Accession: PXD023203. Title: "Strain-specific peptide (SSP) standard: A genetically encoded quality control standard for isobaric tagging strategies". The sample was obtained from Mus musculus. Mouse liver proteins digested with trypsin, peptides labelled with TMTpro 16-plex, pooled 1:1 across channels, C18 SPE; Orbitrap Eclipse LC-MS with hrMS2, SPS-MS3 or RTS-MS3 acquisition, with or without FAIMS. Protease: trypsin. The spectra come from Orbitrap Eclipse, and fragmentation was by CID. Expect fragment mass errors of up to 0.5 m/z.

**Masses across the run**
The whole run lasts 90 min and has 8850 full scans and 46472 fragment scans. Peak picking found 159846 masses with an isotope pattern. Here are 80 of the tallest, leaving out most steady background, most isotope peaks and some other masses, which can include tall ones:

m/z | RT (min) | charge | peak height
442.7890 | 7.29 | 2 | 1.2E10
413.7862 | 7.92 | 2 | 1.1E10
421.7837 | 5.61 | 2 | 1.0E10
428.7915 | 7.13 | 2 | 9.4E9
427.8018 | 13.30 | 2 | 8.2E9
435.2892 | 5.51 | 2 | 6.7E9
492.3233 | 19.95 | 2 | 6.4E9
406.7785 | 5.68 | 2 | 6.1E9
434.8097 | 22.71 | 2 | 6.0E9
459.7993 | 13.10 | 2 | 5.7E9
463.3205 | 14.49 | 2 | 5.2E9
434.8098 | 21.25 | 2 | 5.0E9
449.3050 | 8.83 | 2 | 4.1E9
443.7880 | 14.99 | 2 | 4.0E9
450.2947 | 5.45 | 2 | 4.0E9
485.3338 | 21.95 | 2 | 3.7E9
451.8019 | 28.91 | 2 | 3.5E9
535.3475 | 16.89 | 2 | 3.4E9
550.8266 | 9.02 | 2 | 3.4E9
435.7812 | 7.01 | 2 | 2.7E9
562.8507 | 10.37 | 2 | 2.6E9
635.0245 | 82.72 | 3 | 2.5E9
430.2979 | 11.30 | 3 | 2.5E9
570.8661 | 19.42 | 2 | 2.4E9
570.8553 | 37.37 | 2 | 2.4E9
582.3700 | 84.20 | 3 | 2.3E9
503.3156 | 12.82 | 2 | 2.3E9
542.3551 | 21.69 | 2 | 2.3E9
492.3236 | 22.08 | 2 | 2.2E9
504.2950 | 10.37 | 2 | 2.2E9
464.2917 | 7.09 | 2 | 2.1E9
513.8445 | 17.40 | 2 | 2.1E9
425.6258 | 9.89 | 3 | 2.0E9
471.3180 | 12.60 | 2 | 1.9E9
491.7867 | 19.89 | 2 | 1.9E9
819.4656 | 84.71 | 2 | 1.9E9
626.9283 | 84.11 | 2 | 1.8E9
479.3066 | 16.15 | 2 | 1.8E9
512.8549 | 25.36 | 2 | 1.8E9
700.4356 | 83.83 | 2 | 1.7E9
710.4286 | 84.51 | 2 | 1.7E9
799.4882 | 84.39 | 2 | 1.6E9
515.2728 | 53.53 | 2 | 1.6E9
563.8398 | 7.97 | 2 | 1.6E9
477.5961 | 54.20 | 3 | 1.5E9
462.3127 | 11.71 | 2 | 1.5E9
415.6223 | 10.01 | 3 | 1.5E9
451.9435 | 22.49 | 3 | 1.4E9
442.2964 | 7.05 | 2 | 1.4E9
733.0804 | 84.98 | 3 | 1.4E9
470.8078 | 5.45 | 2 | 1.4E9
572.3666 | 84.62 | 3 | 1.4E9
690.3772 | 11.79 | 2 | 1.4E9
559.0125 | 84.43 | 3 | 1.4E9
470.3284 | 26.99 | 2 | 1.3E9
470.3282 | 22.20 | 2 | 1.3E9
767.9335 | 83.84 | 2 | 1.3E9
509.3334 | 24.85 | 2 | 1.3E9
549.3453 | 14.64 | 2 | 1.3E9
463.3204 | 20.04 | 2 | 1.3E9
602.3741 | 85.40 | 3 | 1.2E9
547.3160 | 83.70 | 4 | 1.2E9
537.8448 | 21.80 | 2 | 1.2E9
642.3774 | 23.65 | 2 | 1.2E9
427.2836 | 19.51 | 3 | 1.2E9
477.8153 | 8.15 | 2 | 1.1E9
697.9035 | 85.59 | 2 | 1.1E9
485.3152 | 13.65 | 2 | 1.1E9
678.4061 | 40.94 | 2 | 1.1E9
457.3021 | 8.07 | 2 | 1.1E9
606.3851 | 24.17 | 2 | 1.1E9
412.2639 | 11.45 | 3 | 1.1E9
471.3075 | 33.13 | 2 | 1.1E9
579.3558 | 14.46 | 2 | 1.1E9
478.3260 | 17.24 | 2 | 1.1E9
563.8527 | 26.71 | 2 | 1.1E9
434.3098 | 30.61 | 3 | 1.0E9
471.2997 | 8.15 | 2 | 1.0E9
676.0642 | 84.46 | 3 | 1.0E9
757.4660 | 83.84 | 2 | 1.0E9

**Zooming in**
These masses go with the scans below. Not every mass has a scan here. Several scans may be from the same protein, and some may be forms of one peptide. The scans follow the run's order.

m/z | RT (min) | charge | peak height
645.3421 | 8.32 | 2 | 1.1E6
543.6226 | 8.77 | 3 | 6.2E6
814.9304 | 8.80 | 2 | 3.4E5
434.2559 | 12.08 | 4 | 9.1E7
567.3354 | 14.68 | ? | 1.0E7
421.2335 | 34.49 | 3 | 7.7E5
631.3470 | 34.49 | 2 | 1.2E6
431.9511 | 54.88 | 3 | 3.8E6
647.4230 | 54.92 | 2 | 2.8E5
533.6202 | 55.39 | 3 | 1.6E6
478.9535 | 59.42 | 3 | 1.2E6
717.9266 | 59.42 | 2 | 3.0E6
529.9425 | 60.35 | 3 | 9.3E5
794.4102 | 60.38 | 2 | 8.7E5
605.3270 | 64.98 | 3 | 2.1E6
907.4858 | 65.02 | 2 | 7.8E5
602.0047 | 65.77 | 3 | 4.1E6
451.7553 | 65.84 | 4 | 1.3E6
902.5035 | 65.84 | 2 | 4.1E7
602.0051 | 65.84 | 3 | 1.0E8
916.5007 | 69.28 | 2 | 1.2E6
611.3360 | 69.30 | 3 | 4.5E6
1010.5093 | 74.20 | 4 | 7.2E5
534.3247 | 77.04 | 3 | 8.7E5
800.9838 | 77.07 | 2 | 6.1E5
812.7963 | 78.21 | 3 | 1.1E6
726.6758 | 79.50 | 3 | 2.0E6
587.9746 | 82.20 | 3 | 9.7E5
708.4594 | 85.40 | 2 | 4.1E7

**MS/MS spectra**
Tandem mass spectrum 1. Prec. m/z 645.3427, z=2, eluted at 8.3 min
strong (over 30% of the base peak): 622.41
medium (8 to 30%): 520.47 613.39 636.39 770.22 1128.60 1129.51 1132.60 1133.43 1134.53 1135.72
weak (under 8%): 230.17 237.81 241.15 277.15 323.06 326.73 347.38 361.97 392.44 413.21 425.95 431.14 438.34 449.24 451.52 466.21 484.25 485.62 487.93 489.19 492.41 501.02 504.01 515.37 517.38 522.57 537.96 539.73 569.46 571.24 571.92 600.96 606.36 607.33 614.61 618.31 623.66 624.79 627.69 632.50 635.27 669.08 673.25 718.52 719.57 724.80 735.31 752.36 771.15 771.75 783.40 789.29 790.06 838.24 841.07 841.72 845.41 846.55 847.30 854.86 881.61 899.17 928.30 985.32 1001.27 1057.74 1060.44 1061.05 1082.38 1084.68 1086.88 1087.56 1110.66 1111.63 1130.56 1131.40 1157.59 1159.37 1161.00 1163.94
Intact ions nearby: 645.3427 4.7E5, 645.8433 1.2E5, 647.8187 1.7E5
What it could be:
1. [TMTpro]-SGAPTAGPGS[Formyl]R (0.75)
Source protein: T-complex protein 1 subunit delta (Cct4, P80315), if the peptide is right
Ion assignments:
y3 347.38
b1 392.44
b2 449.24
a3 492.41
b3 520.47
parent-H2O(2+) 636.39
b5 718.52
b5 isotope 719.57
y8 770.22
y8 isotope 771.15
b7 846.55

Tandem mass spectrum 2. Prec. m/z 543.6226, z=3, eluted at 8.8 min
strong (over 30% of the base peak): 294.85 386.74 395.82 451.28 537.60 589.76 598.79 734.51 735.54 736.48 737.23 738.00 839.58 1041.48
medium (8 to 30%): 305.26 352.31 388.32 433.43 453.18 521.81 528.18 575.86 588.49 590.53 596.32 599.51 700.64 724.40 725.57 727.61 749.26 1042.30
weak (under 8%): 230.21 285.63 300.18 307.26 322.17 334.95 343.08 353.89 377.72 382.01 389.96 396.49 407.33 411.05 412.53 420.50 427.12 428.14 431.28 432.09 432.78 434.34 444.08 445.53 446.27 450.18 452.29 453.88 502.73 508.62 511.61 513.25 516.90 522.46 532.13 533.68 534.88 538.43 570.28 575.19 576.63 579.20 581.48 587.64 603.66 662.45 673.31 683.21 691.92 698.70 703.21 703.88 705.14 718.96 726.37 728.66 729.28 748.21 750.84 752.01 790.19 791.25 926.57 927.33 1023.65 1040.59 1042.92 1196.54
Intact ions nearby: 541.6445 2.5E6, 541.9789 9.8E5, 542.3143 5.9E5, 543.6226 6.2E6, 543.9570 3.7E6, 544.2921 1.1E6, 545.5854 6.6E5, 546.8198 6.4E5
What it could be:
1. [TMTpro]-QYQDSDHK[TMTpro] (0.99)
Source protein: N-acetyltransferase 8B (Nat8b-ps, E0CYC6) (or a close relative)
Ion assignments:
y2(2+) 294.85
y3(2+) 352.31
y4(2+) 395.82
b1 or y1-H2O 433.43
y1 451.28
y1 isotope 452.29
y5(2+) 453.18
parent-H2O(3+) 537.60
y2 588.49
b7(2+) 589.76
b2 596.32
y7(2+) 598.79
b3 724.40
b4 839.58
b5 926.57
b6 1041.48
b6 isotope 1042.30
y7 1196.54

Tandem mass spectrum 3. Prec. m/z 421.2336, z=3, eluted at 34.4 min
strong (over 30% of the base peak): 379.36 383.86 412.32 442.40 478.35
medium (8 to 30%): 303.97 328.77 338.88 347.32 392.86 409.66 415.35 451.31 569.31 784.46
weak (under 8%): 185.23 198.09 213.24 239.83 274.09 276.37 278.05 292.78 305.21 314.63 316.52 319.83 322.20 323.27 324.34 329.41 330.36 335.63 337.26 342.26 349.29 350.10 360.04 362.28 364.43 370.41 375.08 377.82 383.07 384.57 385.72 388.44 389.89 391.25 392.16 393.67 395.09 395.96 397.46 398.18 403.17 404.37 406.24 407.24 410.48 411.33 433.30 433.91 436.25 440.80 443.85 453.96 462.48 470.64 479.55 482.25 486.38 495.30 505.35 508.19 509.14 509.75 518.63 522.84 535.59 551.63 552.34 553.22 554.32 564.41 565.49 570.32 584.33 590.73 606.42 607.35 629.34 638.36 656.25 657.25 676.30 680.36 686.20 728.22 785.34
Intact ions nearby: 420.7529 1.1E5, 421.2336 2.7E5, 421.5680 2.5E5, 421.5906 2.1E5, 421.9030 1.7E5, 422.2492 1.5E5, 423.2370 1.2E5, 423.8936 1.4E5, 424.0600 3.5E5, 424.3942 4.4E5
What it could be:
1. [TMTpro]-TYSQVGFR (0.99)
Source protein: Mitochondrial ornithine transporter 1 (Slc25a15, Q9WVD5)
Ion assignments:
y5(2+) 303.97
y2 322.20
b3(2+) 328.77
y6(2+) 347.32
y3 379.36
b4-H2O(2+) 383.86
b4(2+) 392.86
b1 406.24
parent-H2O(3+) 415.35
b5(2+) 442.40
y4 478.35
y4 isotope 479.55
b2 569.31
b2 isotope 570.32
y5 606.42
y5 isotope 607.35
b4 784.46
b4 isotope 785.34

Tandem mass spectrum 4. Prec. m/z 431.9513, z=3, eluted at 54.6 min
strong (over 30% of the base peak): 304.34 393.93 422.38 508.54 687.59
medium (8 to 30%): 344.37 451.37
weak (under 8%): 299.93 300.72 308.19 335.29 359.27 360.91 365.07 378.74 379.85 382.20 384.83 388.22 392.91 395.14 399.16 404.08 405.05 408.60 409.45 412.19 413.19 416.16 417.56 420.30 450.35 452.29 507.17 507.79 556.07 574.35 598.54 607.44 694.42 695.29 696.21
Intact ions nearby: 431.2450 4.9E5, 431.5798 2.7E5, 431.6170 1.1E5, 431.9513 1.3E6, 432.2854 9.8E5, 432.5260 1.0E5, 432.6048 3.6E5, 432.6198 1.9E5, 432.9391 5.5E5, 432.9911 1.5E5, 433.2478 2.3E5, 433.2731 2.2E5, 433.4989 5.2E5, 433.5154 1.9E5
What it could be:
1. [TMTpro]-APTIVGK[TMTpro] (0.95)
Source protein: Dolichyl-diphosphooligosaccharide--protein glycosyltransferase 48 kDa subunit (Ddost, O54734)
Ion assignments:
y3(2+) 304.34
b4-H2O(2+) 335.29
b4(2+) 344.37
y4(2+) 360.91
b5-H2O(2+) 384.83
b5(2+) 393.93
b6(2+) 422.38
y1 451.37
y1 isotope 452.29
y2 508.54
b3 574.35
y3 607.44
b4 687.59

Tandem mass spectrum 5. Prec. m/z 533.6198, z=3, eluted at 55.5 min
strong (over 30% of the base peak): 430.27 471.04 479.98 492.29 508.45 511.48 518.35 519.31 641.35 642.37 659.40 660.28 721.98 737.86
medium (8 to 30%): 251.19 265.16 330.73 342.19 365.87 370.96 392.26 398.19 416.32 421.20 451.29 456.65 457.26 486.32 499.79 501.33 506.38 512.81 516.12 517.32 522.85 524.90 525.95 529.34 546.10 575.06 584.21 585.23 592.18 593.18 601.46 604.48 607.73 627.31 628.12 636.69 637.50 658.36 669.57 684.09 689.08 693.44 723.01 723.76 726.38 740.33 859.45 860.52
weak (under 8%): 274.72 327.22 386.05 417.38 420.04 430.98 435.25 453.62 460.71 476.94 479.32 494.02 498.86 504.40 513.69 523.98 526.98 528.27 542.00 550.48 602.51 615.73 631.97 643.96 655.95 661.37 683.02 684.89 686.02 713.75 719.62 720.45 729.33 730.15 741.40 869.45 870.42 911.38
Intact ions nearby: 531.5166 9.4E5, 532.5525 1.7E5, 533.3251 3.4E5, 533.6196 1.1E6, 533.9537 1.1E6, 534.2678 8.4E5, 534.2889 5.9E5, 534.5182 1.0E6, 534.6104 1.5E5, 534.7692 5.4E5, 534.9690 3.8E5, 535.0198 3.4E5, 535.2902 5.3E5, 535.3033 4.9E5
What it could be: no reliable match

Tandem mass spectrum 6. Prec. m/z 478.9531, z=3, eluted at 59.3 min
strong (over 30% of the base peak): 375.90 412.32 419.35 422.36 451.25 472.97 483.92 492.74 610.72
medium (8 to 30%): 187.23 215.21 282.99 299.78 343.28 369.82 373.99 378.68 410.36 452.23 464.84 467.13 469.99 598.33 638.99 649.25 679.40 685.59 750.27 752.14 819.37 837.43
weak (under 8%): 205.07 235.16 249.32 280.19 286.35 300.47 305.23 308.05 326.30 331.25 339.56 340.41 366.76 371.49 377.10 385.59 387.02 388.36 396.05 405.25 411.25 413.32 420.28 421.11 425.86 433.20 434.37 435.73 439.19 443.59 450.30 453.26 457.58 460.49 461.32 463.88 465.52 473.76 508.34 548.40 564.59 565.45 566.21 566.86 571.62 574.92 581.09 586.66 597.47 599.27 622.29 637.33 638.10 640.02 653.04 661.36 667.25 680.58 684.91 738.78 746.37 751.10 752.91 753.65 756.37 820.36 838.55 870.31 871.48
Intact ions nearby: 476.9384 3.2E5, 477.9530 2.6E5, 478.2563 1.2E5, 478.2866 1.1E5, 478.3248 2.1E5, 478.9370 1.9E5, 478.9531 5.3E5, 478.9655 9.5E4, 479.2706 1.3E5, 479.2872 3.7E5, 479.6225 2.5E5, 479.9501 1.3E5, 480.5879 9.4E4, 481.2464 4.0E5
What it could be:
1. [TMTpro]-SSSIASFK[TMTpro] (0.95)
Source protein: Plastin-2 (Lcp1, Q61233)
Ion assignments:
y2(2+) 299.78
y3(2+) 343.28
y4-H2O(2+) 369.82
b5(2+) 375.90
y4(2+) 378.68
b6-H2O(2+) 410.36
b6(2+) 419.35
y1 451.25
y1 isotope 452.23
parent-H2O(3+) 472.97
b7-H2O(2+) 483.92
b7(2+) 492.74
b3 566.21
y2 598.33
y2 isotope 599.27
b4 679.40
b4 isotope 680.58
y3 685.59
b5 750.27
b5 isotope 751.10
y4 756.37
b6-H2O 819.37
b6-H2O isotope 820.36
b6 837.43
b6 isotope 838.55

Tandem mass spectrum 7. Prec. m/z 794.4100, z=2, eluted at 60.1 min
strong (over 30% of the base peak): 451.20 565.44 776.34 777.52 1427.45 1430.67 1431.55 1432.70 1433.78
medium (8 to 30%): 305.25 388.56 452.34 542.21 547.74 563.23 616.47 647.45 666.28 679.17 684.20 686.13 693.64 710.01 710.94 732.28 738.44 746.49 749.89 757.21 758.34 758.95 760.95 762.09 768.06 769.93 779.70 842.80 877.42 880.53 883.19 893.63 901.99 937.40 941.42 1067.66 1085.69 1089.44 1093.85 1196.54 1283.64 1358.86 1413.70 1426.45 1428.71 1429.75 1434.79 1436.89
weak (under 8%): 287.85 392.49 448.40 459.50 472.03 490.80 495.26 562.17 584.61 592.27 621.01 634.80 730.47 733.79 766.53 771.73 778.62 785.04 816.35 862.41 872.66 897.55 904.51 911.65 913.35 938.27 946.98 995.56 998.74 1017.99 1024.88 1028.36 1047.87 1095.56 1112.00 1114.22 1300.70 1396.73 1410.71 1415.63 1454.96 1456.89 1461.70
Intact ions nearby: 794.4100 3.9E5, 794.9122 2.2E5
What it could be:
1. [TMTpro]-SCAEFVSGSQLR (0.85)
Source protein: ATP synthase peripheral stalk subunit d, mitochondrial (Atp5pd, Q9DCX2)
Ion assignments:
b2 495.26
y6 647.45
y7 746.49
y8 893.63
b6 941.42
b7 1028.36
b8-H2O 1067.66
b8 1085.69
y11 1196.54
b10-NH3 1283.64
b10 1300.70
b11-NH3 1396.73
b11 1413.70

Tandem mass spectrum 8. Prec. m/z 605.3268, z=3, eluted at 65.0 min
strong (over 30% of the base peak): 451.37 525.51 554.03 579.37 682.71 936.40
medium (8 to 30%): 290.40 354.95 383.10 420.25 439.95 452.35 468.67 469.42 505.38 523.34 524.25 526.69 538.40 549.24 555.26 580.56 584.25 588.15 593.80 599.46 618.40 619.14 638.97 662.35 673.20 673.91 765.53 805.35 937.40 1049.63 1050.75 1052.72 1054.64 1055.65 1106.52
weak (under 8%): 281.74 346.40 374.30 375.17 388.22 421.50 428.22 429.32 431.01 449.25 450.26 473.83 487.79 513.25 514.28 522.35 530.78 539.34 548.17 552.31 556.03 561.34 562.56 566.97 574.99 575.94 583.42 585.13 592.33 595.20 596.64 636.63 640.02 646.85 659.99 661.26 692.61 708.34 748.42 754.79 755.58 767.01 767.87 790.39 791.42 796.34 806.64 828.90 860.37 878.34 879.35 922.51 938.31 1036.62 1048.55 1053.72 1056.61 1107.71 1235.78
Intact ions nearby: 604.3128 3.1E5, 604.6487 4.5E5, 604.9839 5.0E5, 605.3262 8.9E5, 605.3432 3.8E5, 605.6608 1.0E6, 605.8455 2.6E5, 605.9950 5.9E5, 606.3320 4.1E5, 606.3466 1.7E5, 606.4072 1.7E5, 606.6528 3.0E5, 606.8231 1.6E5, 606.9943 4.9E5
What it could be:
1. [TMTpro]-SSYYMIGEQK[TMTpro] (0.99)
Source protein: Nicotinamide N-methyltransferase (Nnmt, O55239)
Ion assignments:
y2(2+) 290.40
y3(2+) 354.95
y5(2+) 439.95
y1 451.37
y1 isotope 452.35
b5(2+) 468.67
y6(2+) 505.38
b6(2+) 525.51
b7(2+) 554.03
y2 579.37
y2 isotope 580.56
parent-H2O(3+) 599.46
b8(2+) 618.40
b9(2+) 682.71
y4-NH3 748.42
y4 765.53
b4 805.35
b5 936.40
b5 isotope 937.40
b6 1049.63
b6 isotope 1050.75
b7 1106.52
b7 isotope 1107.71
b8 1235.78

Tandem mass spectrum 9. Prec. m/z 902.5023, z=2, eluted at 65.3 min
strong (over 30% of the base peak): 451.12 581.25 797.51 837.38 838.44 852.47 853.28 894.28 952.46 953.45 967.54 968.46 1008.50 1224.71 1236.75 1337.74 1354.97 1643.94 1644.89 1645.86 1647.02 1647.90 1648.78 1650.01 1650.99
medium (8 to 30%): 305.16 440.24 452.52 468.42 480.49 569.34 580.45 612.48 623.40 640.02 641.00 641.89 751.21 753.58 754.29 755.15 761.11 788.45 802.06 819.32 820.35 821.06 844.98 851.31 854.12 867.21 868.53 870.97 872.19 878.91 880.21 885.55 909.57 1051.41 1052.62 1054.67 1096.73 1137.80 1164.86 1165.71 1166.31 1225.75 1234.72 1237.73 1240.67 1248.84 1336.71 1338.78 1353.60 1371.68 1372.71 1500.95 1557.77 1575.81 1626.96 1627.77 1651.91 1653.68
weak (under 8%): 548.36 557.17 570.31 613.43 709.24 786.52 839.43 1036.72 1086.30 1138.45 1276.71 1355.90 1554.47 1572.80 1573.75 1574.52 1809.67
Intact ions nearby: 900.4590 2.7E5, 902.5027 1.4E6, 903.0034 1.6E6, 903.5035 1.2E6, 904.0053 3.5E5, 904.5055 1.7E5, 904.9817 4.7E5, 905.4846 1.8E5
What it could be:
1. [TMTpro]-YTALVDQEEK[TMTpro] (0.99)
Source protein: ATP synthase peripheral stalk subunit d, mitochondrial (Atp5pd, Q9DCX2)
Ion assignments:
a1 440.24
y1 451.12
b2 569.34
b2 isotope 570.31
y2 580.45
a3 612.48
y3 709.24
y4-H2O 819.32
y4-NH3 820.35
y4 837.38
b5 852.47
parent-NH3(2+) 894.28
y5 952.46
b6 967.54
y6 1051.41
b8 1224.71
b8 isotope 1225.75
y9 1336.71
b9 1353.60

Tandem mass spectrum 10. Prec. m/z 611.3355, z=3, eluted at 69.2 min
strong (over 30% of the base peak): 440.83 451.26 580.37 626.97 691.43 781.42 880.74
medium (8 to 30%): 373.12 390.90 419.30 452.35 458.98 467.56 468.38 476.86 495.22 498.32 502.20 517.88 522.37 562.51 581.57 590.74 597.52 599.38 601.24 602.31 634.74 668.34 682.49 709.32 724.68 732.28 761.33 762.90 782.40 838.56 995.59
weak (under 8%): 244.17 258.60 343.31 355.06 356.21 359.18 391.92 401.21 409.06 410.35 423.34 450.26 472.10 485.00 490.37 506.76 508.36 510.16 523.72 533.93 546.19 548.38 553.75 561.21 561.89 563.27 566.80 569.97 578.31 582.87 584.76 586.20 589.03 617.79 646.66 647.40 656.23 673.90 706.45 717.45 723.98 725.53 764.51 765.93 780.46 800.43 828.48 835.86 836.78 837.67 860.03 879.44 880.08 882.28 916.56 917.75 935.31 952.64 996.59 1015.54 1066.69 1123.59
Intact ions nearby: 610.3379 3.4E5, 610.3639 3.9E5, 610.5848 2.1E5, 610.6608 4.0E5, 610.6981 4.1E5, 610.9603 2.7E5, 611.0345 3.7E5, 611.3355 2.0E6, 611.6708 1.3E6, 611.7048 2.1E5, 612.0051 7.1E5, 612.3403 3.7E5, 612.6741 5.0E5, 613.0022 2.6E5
Relative to scan 9, this peptide measures about 27.99 Da heavier. Recurring here: scan 9's y1, y2, y3 and y5. Shifted by that mass: that scan's b2 to 597.52, b5 to 880.74, b6 to 995.59.
What it could be:
1. [TMTpro]-YT[Formyl]ALVDQEEK[TMTpro] (0.90)
Source protein: ATP synthase peripheral stalk subunit d, mitochondrial (Atp5pd, Q9DCX2)
Ion assignments:
y4(2+) 419.30
b5(2+) 440.83
y1 451.26
y1 isotope 452.35
b1 468.38
y5(2+) 476.86
b6(2+) 498.32
b7(2+) 562.51
y2 580.37
y2 isotope 581.57
y7(2+) 582.87
b2 597.52
b8(2+) 626.97
b3 668.34
b9(2+) 691.43
y3 709.32
b4 781.42
b4 isotope 782.40
b5 880.74
y5 952.64
b6 995.59
b6 isotope 996.59
b7 1123.59

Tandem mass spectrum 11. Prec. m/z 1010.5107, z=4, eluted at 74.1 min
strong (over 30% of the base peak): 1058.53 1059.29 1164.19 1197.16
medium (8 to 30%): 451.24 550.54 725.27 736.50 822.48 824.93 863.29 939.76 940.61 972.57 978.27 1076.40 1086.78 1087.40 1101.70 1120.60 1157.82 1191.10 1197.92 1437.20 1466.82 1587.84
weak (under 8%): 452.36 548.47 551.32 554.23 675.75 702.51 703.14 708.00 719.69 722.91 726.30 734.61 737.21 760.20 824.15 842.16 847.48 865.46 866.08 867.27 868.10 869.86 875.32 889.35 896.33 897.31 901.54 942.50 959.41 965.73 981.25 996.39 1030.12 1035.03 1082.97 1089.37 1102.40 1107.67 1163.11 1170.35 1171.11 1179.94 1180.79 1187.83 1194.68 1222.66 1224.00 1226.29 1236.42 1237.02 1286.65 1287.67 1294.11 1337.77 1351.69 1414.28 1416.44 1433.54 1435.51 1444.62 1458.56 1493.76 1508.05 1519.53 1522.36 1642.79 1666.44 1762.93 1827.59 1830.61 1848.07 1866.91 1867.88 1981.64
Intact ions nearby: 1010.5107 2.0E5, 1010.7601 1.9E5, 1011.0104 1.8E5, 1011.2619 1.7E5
What it could be:
1. [TMTpro]-K[TMTpro]K[TMTpro]EDDDGEIDDGEIDDDDLEEGEVK[TMTpro] (0.99)
Source protein: Zinc finger CCCH domain-containing protein 18 (Zc3h18, Q0P678)
Ion assignments:
y1 451.24
y1 isotope 452.36
y2 550.54
y4 736.50
b6(2+) 822.48
b14(3+) 824.93
b15(3+) 863.29
y5 865.46
b18(3+) 978.27
b20(3+) 1059.29
b11(2+) 1087.40
y24(3+) 1101.70
y7 1107.67
b23(3+) 1164.19
y18(2+) 1170.35
b24-H2O(3+) 1191.10
b24(3+) 1197.16
y8 1222.66
b15(2+) 1294.11
y9 1337.77
b16(2+) 1351.69
b18(2+) 1466.82
b20(2+) 1587.84
y14 1866.91
y14 isotope 1867.88

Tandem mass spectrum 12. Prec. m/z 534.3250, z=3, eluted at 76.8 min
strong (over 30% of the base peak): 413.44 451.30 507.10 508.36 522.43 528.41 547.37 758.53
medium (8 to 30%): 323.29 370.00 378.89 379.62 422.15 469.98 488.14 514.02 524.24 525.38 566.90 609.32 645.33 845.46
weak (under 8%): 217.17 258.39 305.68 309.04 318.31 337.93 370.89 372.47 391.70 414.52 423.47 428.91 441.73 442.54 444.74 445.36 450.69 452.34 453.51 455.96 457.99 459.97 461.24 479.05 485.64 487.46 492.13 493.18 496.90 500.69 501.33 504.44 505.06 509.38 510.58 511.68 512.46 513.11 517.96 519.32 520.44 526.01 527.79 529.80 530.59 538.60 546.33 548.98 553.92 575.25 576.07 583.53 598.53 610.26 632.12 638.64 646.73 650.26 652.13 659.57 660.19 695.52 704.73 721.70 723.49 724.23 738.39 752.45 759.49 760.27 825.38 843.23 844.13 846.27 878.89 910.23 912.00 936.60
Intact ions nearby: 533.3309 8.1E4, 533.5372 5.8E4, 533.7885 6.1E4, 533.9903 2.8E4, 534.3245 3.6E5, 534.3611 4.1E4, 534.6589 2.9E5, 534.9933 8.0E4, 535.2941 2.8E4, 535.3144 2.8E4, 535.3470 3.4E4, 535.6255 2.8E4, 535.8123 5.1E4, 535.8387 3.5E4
What it could be:
1. [TMTpro]-IQVLSM[Oxidation]TGK[TMTpro] (0.99)
Source protein: Mitochondrial ornithine transporter 1 (Slc25a15, Q9WVD5)
Ion assignments:
b3(2+) 323.29
y4(2+) 378.89
b4(2+) 379.62
y5(2+) 422.15
y1 451.30
y1 isotope 452.34
y6-H2O(2+) 469.98
y2 508.36
y2 isotope 509.38
b2 546.33
b7(2+) 547.37
b8-H2O(2+) 566.90
y3 609.32
y3 isotope 610.26
b3 645.33
b4 758.53
b4 isotope 759.49
b5 845.46

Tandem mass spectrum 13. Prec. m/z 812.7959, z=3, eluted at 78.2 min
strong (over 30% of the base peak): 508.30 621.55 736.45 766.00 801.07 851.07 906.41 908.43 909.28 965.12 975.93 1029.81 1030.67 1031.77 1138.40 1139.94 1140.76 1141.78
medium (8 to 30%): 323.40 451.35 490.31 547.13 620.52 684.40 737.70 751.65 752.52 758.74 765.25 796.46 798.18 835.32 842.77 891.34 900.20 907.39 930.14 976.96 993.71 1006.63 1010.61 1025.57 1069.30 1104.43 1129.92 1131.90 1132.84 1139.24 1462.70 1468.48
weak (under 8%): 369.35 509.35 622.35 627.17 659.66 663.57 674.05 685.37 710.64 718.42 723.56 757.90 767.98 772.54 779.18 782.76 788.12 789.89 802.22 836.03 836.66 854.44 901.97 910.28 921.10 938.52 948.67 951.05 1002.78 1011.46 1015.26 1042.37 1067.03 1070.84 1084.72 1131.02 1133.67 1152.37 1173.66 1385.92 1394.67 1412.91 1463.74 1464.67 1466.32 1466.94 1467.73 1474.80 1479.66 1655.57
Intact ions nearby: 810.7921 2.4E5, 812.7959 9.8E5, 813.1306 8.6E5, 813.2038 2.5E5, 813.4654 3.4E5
What it could be:
1. [TMTpro]-K[TMTpro]LENC[Carbamidomethyl]NYAVDLGK[TMTpro] (0.99)
Source protein: Plastin-2 (Lcp1, Q61233)
Ion assignments:
y1 451.35
y2-H2O or b3(2+) 490.31
y2 508.30
y2 isotope 509.35
y3 621.55
y3 isotope 622.35
b6(2+) 684.40
y4-H2O 718.42
y4 736.45
b1 737.70
b7(2+) 766.00
y5 835.32
b9(2+) 851.07
y6 906.41
y6 isotope 907.39
b10(2+) 908.43
b11(2+) 965.12
b12(2+) 993.71

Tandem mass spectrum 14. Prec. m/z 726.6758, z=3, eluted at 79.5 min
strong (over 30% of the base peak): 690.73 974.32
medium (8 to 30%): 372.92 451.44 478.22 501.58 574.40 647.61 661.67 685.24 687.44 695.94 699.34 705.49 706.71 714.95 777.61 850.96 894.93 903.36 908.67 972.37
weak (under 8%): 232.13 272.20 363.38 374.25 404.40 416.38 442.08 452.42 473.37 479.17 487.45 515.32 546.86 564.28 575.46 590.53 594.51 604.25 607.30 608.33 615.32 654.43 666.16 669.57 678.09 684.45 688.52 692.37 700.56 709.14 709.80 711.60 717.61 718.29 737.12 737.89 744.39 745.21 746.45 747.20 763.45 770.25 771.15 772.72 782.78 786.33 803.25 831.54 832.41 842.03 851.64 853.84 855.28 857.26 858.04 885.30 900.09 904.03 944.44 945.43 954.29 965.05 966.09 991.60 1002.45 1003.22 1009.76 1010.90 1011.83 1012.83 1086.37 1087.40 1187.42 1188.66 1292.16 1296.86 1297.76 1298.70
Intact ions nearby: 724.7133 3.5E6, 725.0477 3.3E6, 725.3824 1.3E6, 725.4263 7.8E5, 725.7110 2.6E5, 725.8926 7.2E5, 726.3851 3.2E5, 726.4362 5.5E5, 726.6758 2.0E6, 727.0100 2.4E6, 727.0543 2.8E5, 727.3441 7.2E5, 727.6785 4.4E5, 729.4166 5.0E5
What it could be:
1. [TMTpro]-VGLIGSC[Carbamidomethyl]TNSS[Formyl]YEDMGR (0.50)
2. [TMTpro]-VGLIGSC[Carbamidomethyl]TNS[Formyl]SYEDMGR (0.35)
Localization is not certain.
Source protein: Aconitate hydratase, mitochondrial (Aco2, Q99KI0)
Ion assignments (best match):
y2 232.13
b5(2+) 372.92
b1 404.40
y4 478.22
y4 isotope 479.17
b3 574.40
b3 isotope 575.46
y5 607.30
y5 isotope 608.33
b10(2+) 647.61
b4 687.44
b4 isotope 688.52
b11-H2O(2+) 695.94
b5 744.39
y6 770.25
b12-H2O(2+) 777.61
b6 831.54
y7 885.30
b14(2+) 908.67
y8 972.37
b15(2+) 974.32
b7 991.60
y9 1086.37
y9 isotope 1087.40
y10 1187.42

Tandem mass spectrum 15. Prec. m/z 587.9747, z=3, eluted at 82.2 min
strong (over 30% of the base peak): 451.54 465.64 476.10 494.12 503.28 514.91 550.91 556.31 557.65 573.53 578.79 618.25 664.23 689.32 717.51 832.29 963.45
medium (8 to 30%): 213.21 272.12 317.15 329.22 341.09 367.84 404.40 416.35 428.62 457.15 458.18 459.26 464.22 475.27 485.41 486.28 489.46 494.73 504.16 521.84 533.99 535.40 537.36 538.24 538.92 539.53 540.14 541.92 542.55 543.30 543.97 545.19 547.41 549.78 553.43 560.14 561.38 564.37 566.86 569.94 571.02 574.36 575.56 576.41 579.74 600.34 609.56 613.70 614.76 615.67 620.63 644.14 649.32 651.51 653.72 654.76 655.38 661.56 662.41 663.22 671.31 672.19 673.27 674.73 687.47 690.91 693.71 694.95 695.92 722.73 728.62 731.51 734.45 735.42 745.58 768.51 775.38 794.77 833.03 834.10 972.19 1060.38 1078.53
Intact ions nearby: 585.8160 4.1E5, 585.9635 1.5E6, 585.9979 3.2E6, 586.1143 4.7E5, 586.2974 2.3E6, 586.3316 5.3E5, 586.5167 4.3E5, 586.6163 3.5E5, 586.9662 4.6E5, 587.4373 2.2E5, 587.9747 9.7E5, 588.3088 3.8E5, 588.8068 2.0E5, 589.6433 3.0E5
What it could be:
1. [TMTpro]-DQEGPVGLADFGPR (0.99)
Source protein: Carbohydrate-responsive element-binding protein (Mlxipl, Q99MZ3)
Ion assignments:
y2 272.12
y3 329.22
y4 476.10
b7(2+) 494.12
y10(2+) 514.91
y11(2+) 543.30
b8(2+) 550.91
a3 649.32
y6 662.41
y6 isotope 663.22
b11(2+) 717.51
b4 734.45
b4 isotope 735.42
y7 775.38
y8 832.29

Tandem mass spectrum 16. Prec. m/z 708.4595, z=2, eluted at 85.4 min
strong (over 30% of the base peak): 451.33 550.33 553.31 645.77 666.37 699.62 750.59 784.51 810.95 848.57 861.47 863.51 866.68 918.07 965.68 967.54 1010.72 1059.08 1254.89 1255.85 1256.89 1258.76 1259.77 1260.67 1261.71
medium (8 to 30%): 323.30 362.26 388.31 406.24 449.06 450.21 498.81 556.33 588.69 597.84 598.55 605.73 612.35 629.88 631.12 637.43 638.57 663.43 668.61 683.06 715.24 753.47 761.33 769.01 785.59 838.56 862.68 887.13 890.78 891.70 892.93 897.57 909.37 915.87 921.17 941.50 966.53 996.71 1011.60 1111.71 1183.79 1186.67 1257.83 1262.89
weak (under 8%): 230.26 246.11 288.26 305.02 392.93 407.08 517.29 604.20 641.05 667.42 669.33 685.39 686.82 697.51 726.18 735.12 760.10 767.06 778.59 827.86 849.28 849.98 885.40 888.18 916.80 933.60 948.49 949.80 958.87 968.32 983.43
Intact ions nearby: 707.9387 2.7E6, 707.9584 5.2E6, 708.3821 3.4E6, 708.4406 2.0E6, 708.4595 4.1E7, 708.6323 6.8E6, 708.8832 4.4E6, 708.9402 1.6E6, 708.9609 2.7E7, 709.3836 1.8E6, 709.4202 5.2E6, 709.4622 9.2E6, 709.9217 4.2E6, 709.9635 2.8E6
What it could be:
1. [TMTpro]-TFLSIVK[TMTpro] (0.99)
Source protein: Mitochondrial ornithine transporter 1 (Slc25a15, Q9WVD5)
Ion assignments:
b1 406.24
b1 isotope 407.08
y1 451.33
y2 550.33
b2 553.31
a3 638.57
y3 663.43
b3 666.37
b3 isotope 667.42
parent-H2O(2+) 699.62
y4 750.59
b4 753.47
b5-H2O 848.57
y5 863.51
b5 866.68
b6 965.68
b6 isotope 966.53
y6 1010.72
y6 isotope 1011.60

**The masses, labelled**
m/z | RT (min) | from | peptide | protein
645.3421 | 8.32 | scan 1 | [TMTpro]-SGAPTAGPGS[Formyl]R (uncertain) | Cct4, if the peptide is right
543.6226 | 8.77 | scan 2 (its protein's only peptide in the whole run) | [TMTpro]-QYQDSDHK[TMTpro] | Nat8b-ps (or a close relative) (rests on one peptide)
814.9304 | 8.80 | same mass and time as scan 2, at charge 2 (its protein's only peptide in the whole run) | [TMTpro]-QYQDSDHK[TMTpro] | Nat8b-ps (or a close relative) (rests on one peptide)
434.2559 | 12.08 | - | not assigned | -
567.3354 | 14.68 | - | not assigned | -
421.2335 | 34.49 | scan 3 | [TMTpro]-TYSQVGFR | Slc25a15
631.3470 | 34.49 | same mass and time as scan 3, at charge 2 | [TMTpro]-TYSQVGFR | Slc25a15
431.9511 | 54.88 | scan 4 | [TMTpro]-APTIVGK[TMTpro] | Ddost
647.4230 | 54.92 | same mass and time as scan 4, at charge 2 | [TMTpro]-APTIVGK[TMTpro] | Ddost
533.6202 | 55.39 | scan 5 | not assigned | -
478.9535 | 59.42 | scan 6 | [TMTpro]-SSSIASFK[TMTpro] | Lcp1
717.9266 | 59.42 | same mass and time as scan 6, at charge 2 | [TMTpro]-SSSIASFK[TMTpro] | Lcp1
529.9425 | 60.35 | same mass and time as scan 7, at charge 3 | [TMTpro]-SCAEFVSGSQLR | Atp5pd
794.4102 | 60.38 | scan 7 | [TMTpro]-SCAEFVSGSQLR | Atp5pd
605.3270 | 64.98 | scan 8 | [TMTpro]-SSYYMIGEQK[TMTpro] | Nnmt
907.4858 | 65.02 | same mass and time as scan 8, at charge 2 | [TMTpro]-SSYYMIGEQK[TMTpro] | Nnmt
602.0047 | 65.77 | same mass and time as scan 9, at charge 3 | [TMTpro]-YTALVDQEEK[TMTpro] | Atp5pd
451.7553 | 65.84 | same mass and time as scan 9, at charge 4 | [TMTpro]-YTALVDQEEK[TMTpro] | Atp5pd
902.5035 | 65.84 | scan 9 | [TMTpro]-YTALVDQEEK[TMTpro] | Atp5pd
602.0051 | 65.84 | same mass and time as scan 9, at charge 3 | [TMTpro]-YTALVDQEEK[TMTpro] | Atp5pd
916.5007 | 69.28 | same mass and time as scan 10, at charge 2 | [TMTpro]-YT[Formyl]ALVDQEEK[TMTpro] | Atp5pd
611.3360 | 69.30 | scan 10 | [TMTpro]-YT[Formyl]ALVDQEEK[TMTpro] | Atp5pd
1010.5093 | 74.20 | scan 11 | [TMTpro]-K[TMTpro]K[TMTpro]EDDDGEIDDGEIDDDDLEEGEVK[TMTpro] | Zc3h18
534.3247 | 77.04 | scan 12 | [TMTpro]-IQVLSM[Oxidation]TGK[TMTpro] | Slc25a15
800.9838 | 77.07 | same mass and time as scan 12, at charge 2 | [TMTpro]-IQVLSM[Oxidation]TGK[TMTpro] | Slc25a15
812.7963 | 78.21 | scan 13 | [TMTpro]-K[TMTpro]LENC[Carbamidomethyl]NYAVDLGK[TMTpro] | Lcp1
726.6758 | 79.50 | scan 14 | [TMTpro]-VGLIGSC[Carbamidomethyl]TNSS[Formyl]YEDMGR (site uncertain) | Aco2
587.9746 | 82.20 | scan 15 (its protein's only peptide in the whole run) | [TMTpro]-DQEGPVGLADFGPR | Mlxipl (rests on one peptide)
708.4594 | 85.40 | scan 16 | [TMTpro]-TFLSIVK[TMTpro] | Slc25a15

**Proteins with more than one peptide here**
- Scans 3, 12 and 16: 3 peptides of Mitochondrial ornithine transporter 1 (Slc25a15, Q9WVD5). These scans cover residues 54-61, 237-245 and 252-258 of its 301 residues.
- Scans 6 and 13: 2 peptides of Plastin-2 (Lcp1, Q61233). These scans cover residues 456-468 and 535-542 of its 627 residues.
- Scans 7, 9 and 10: 2 peptides of ATP synthase peripheral stalk subunit d, mitochondrial (Atp5pd, Q9DCX2). These scans cover residues 86-95 and 100-111 of its 161 residues.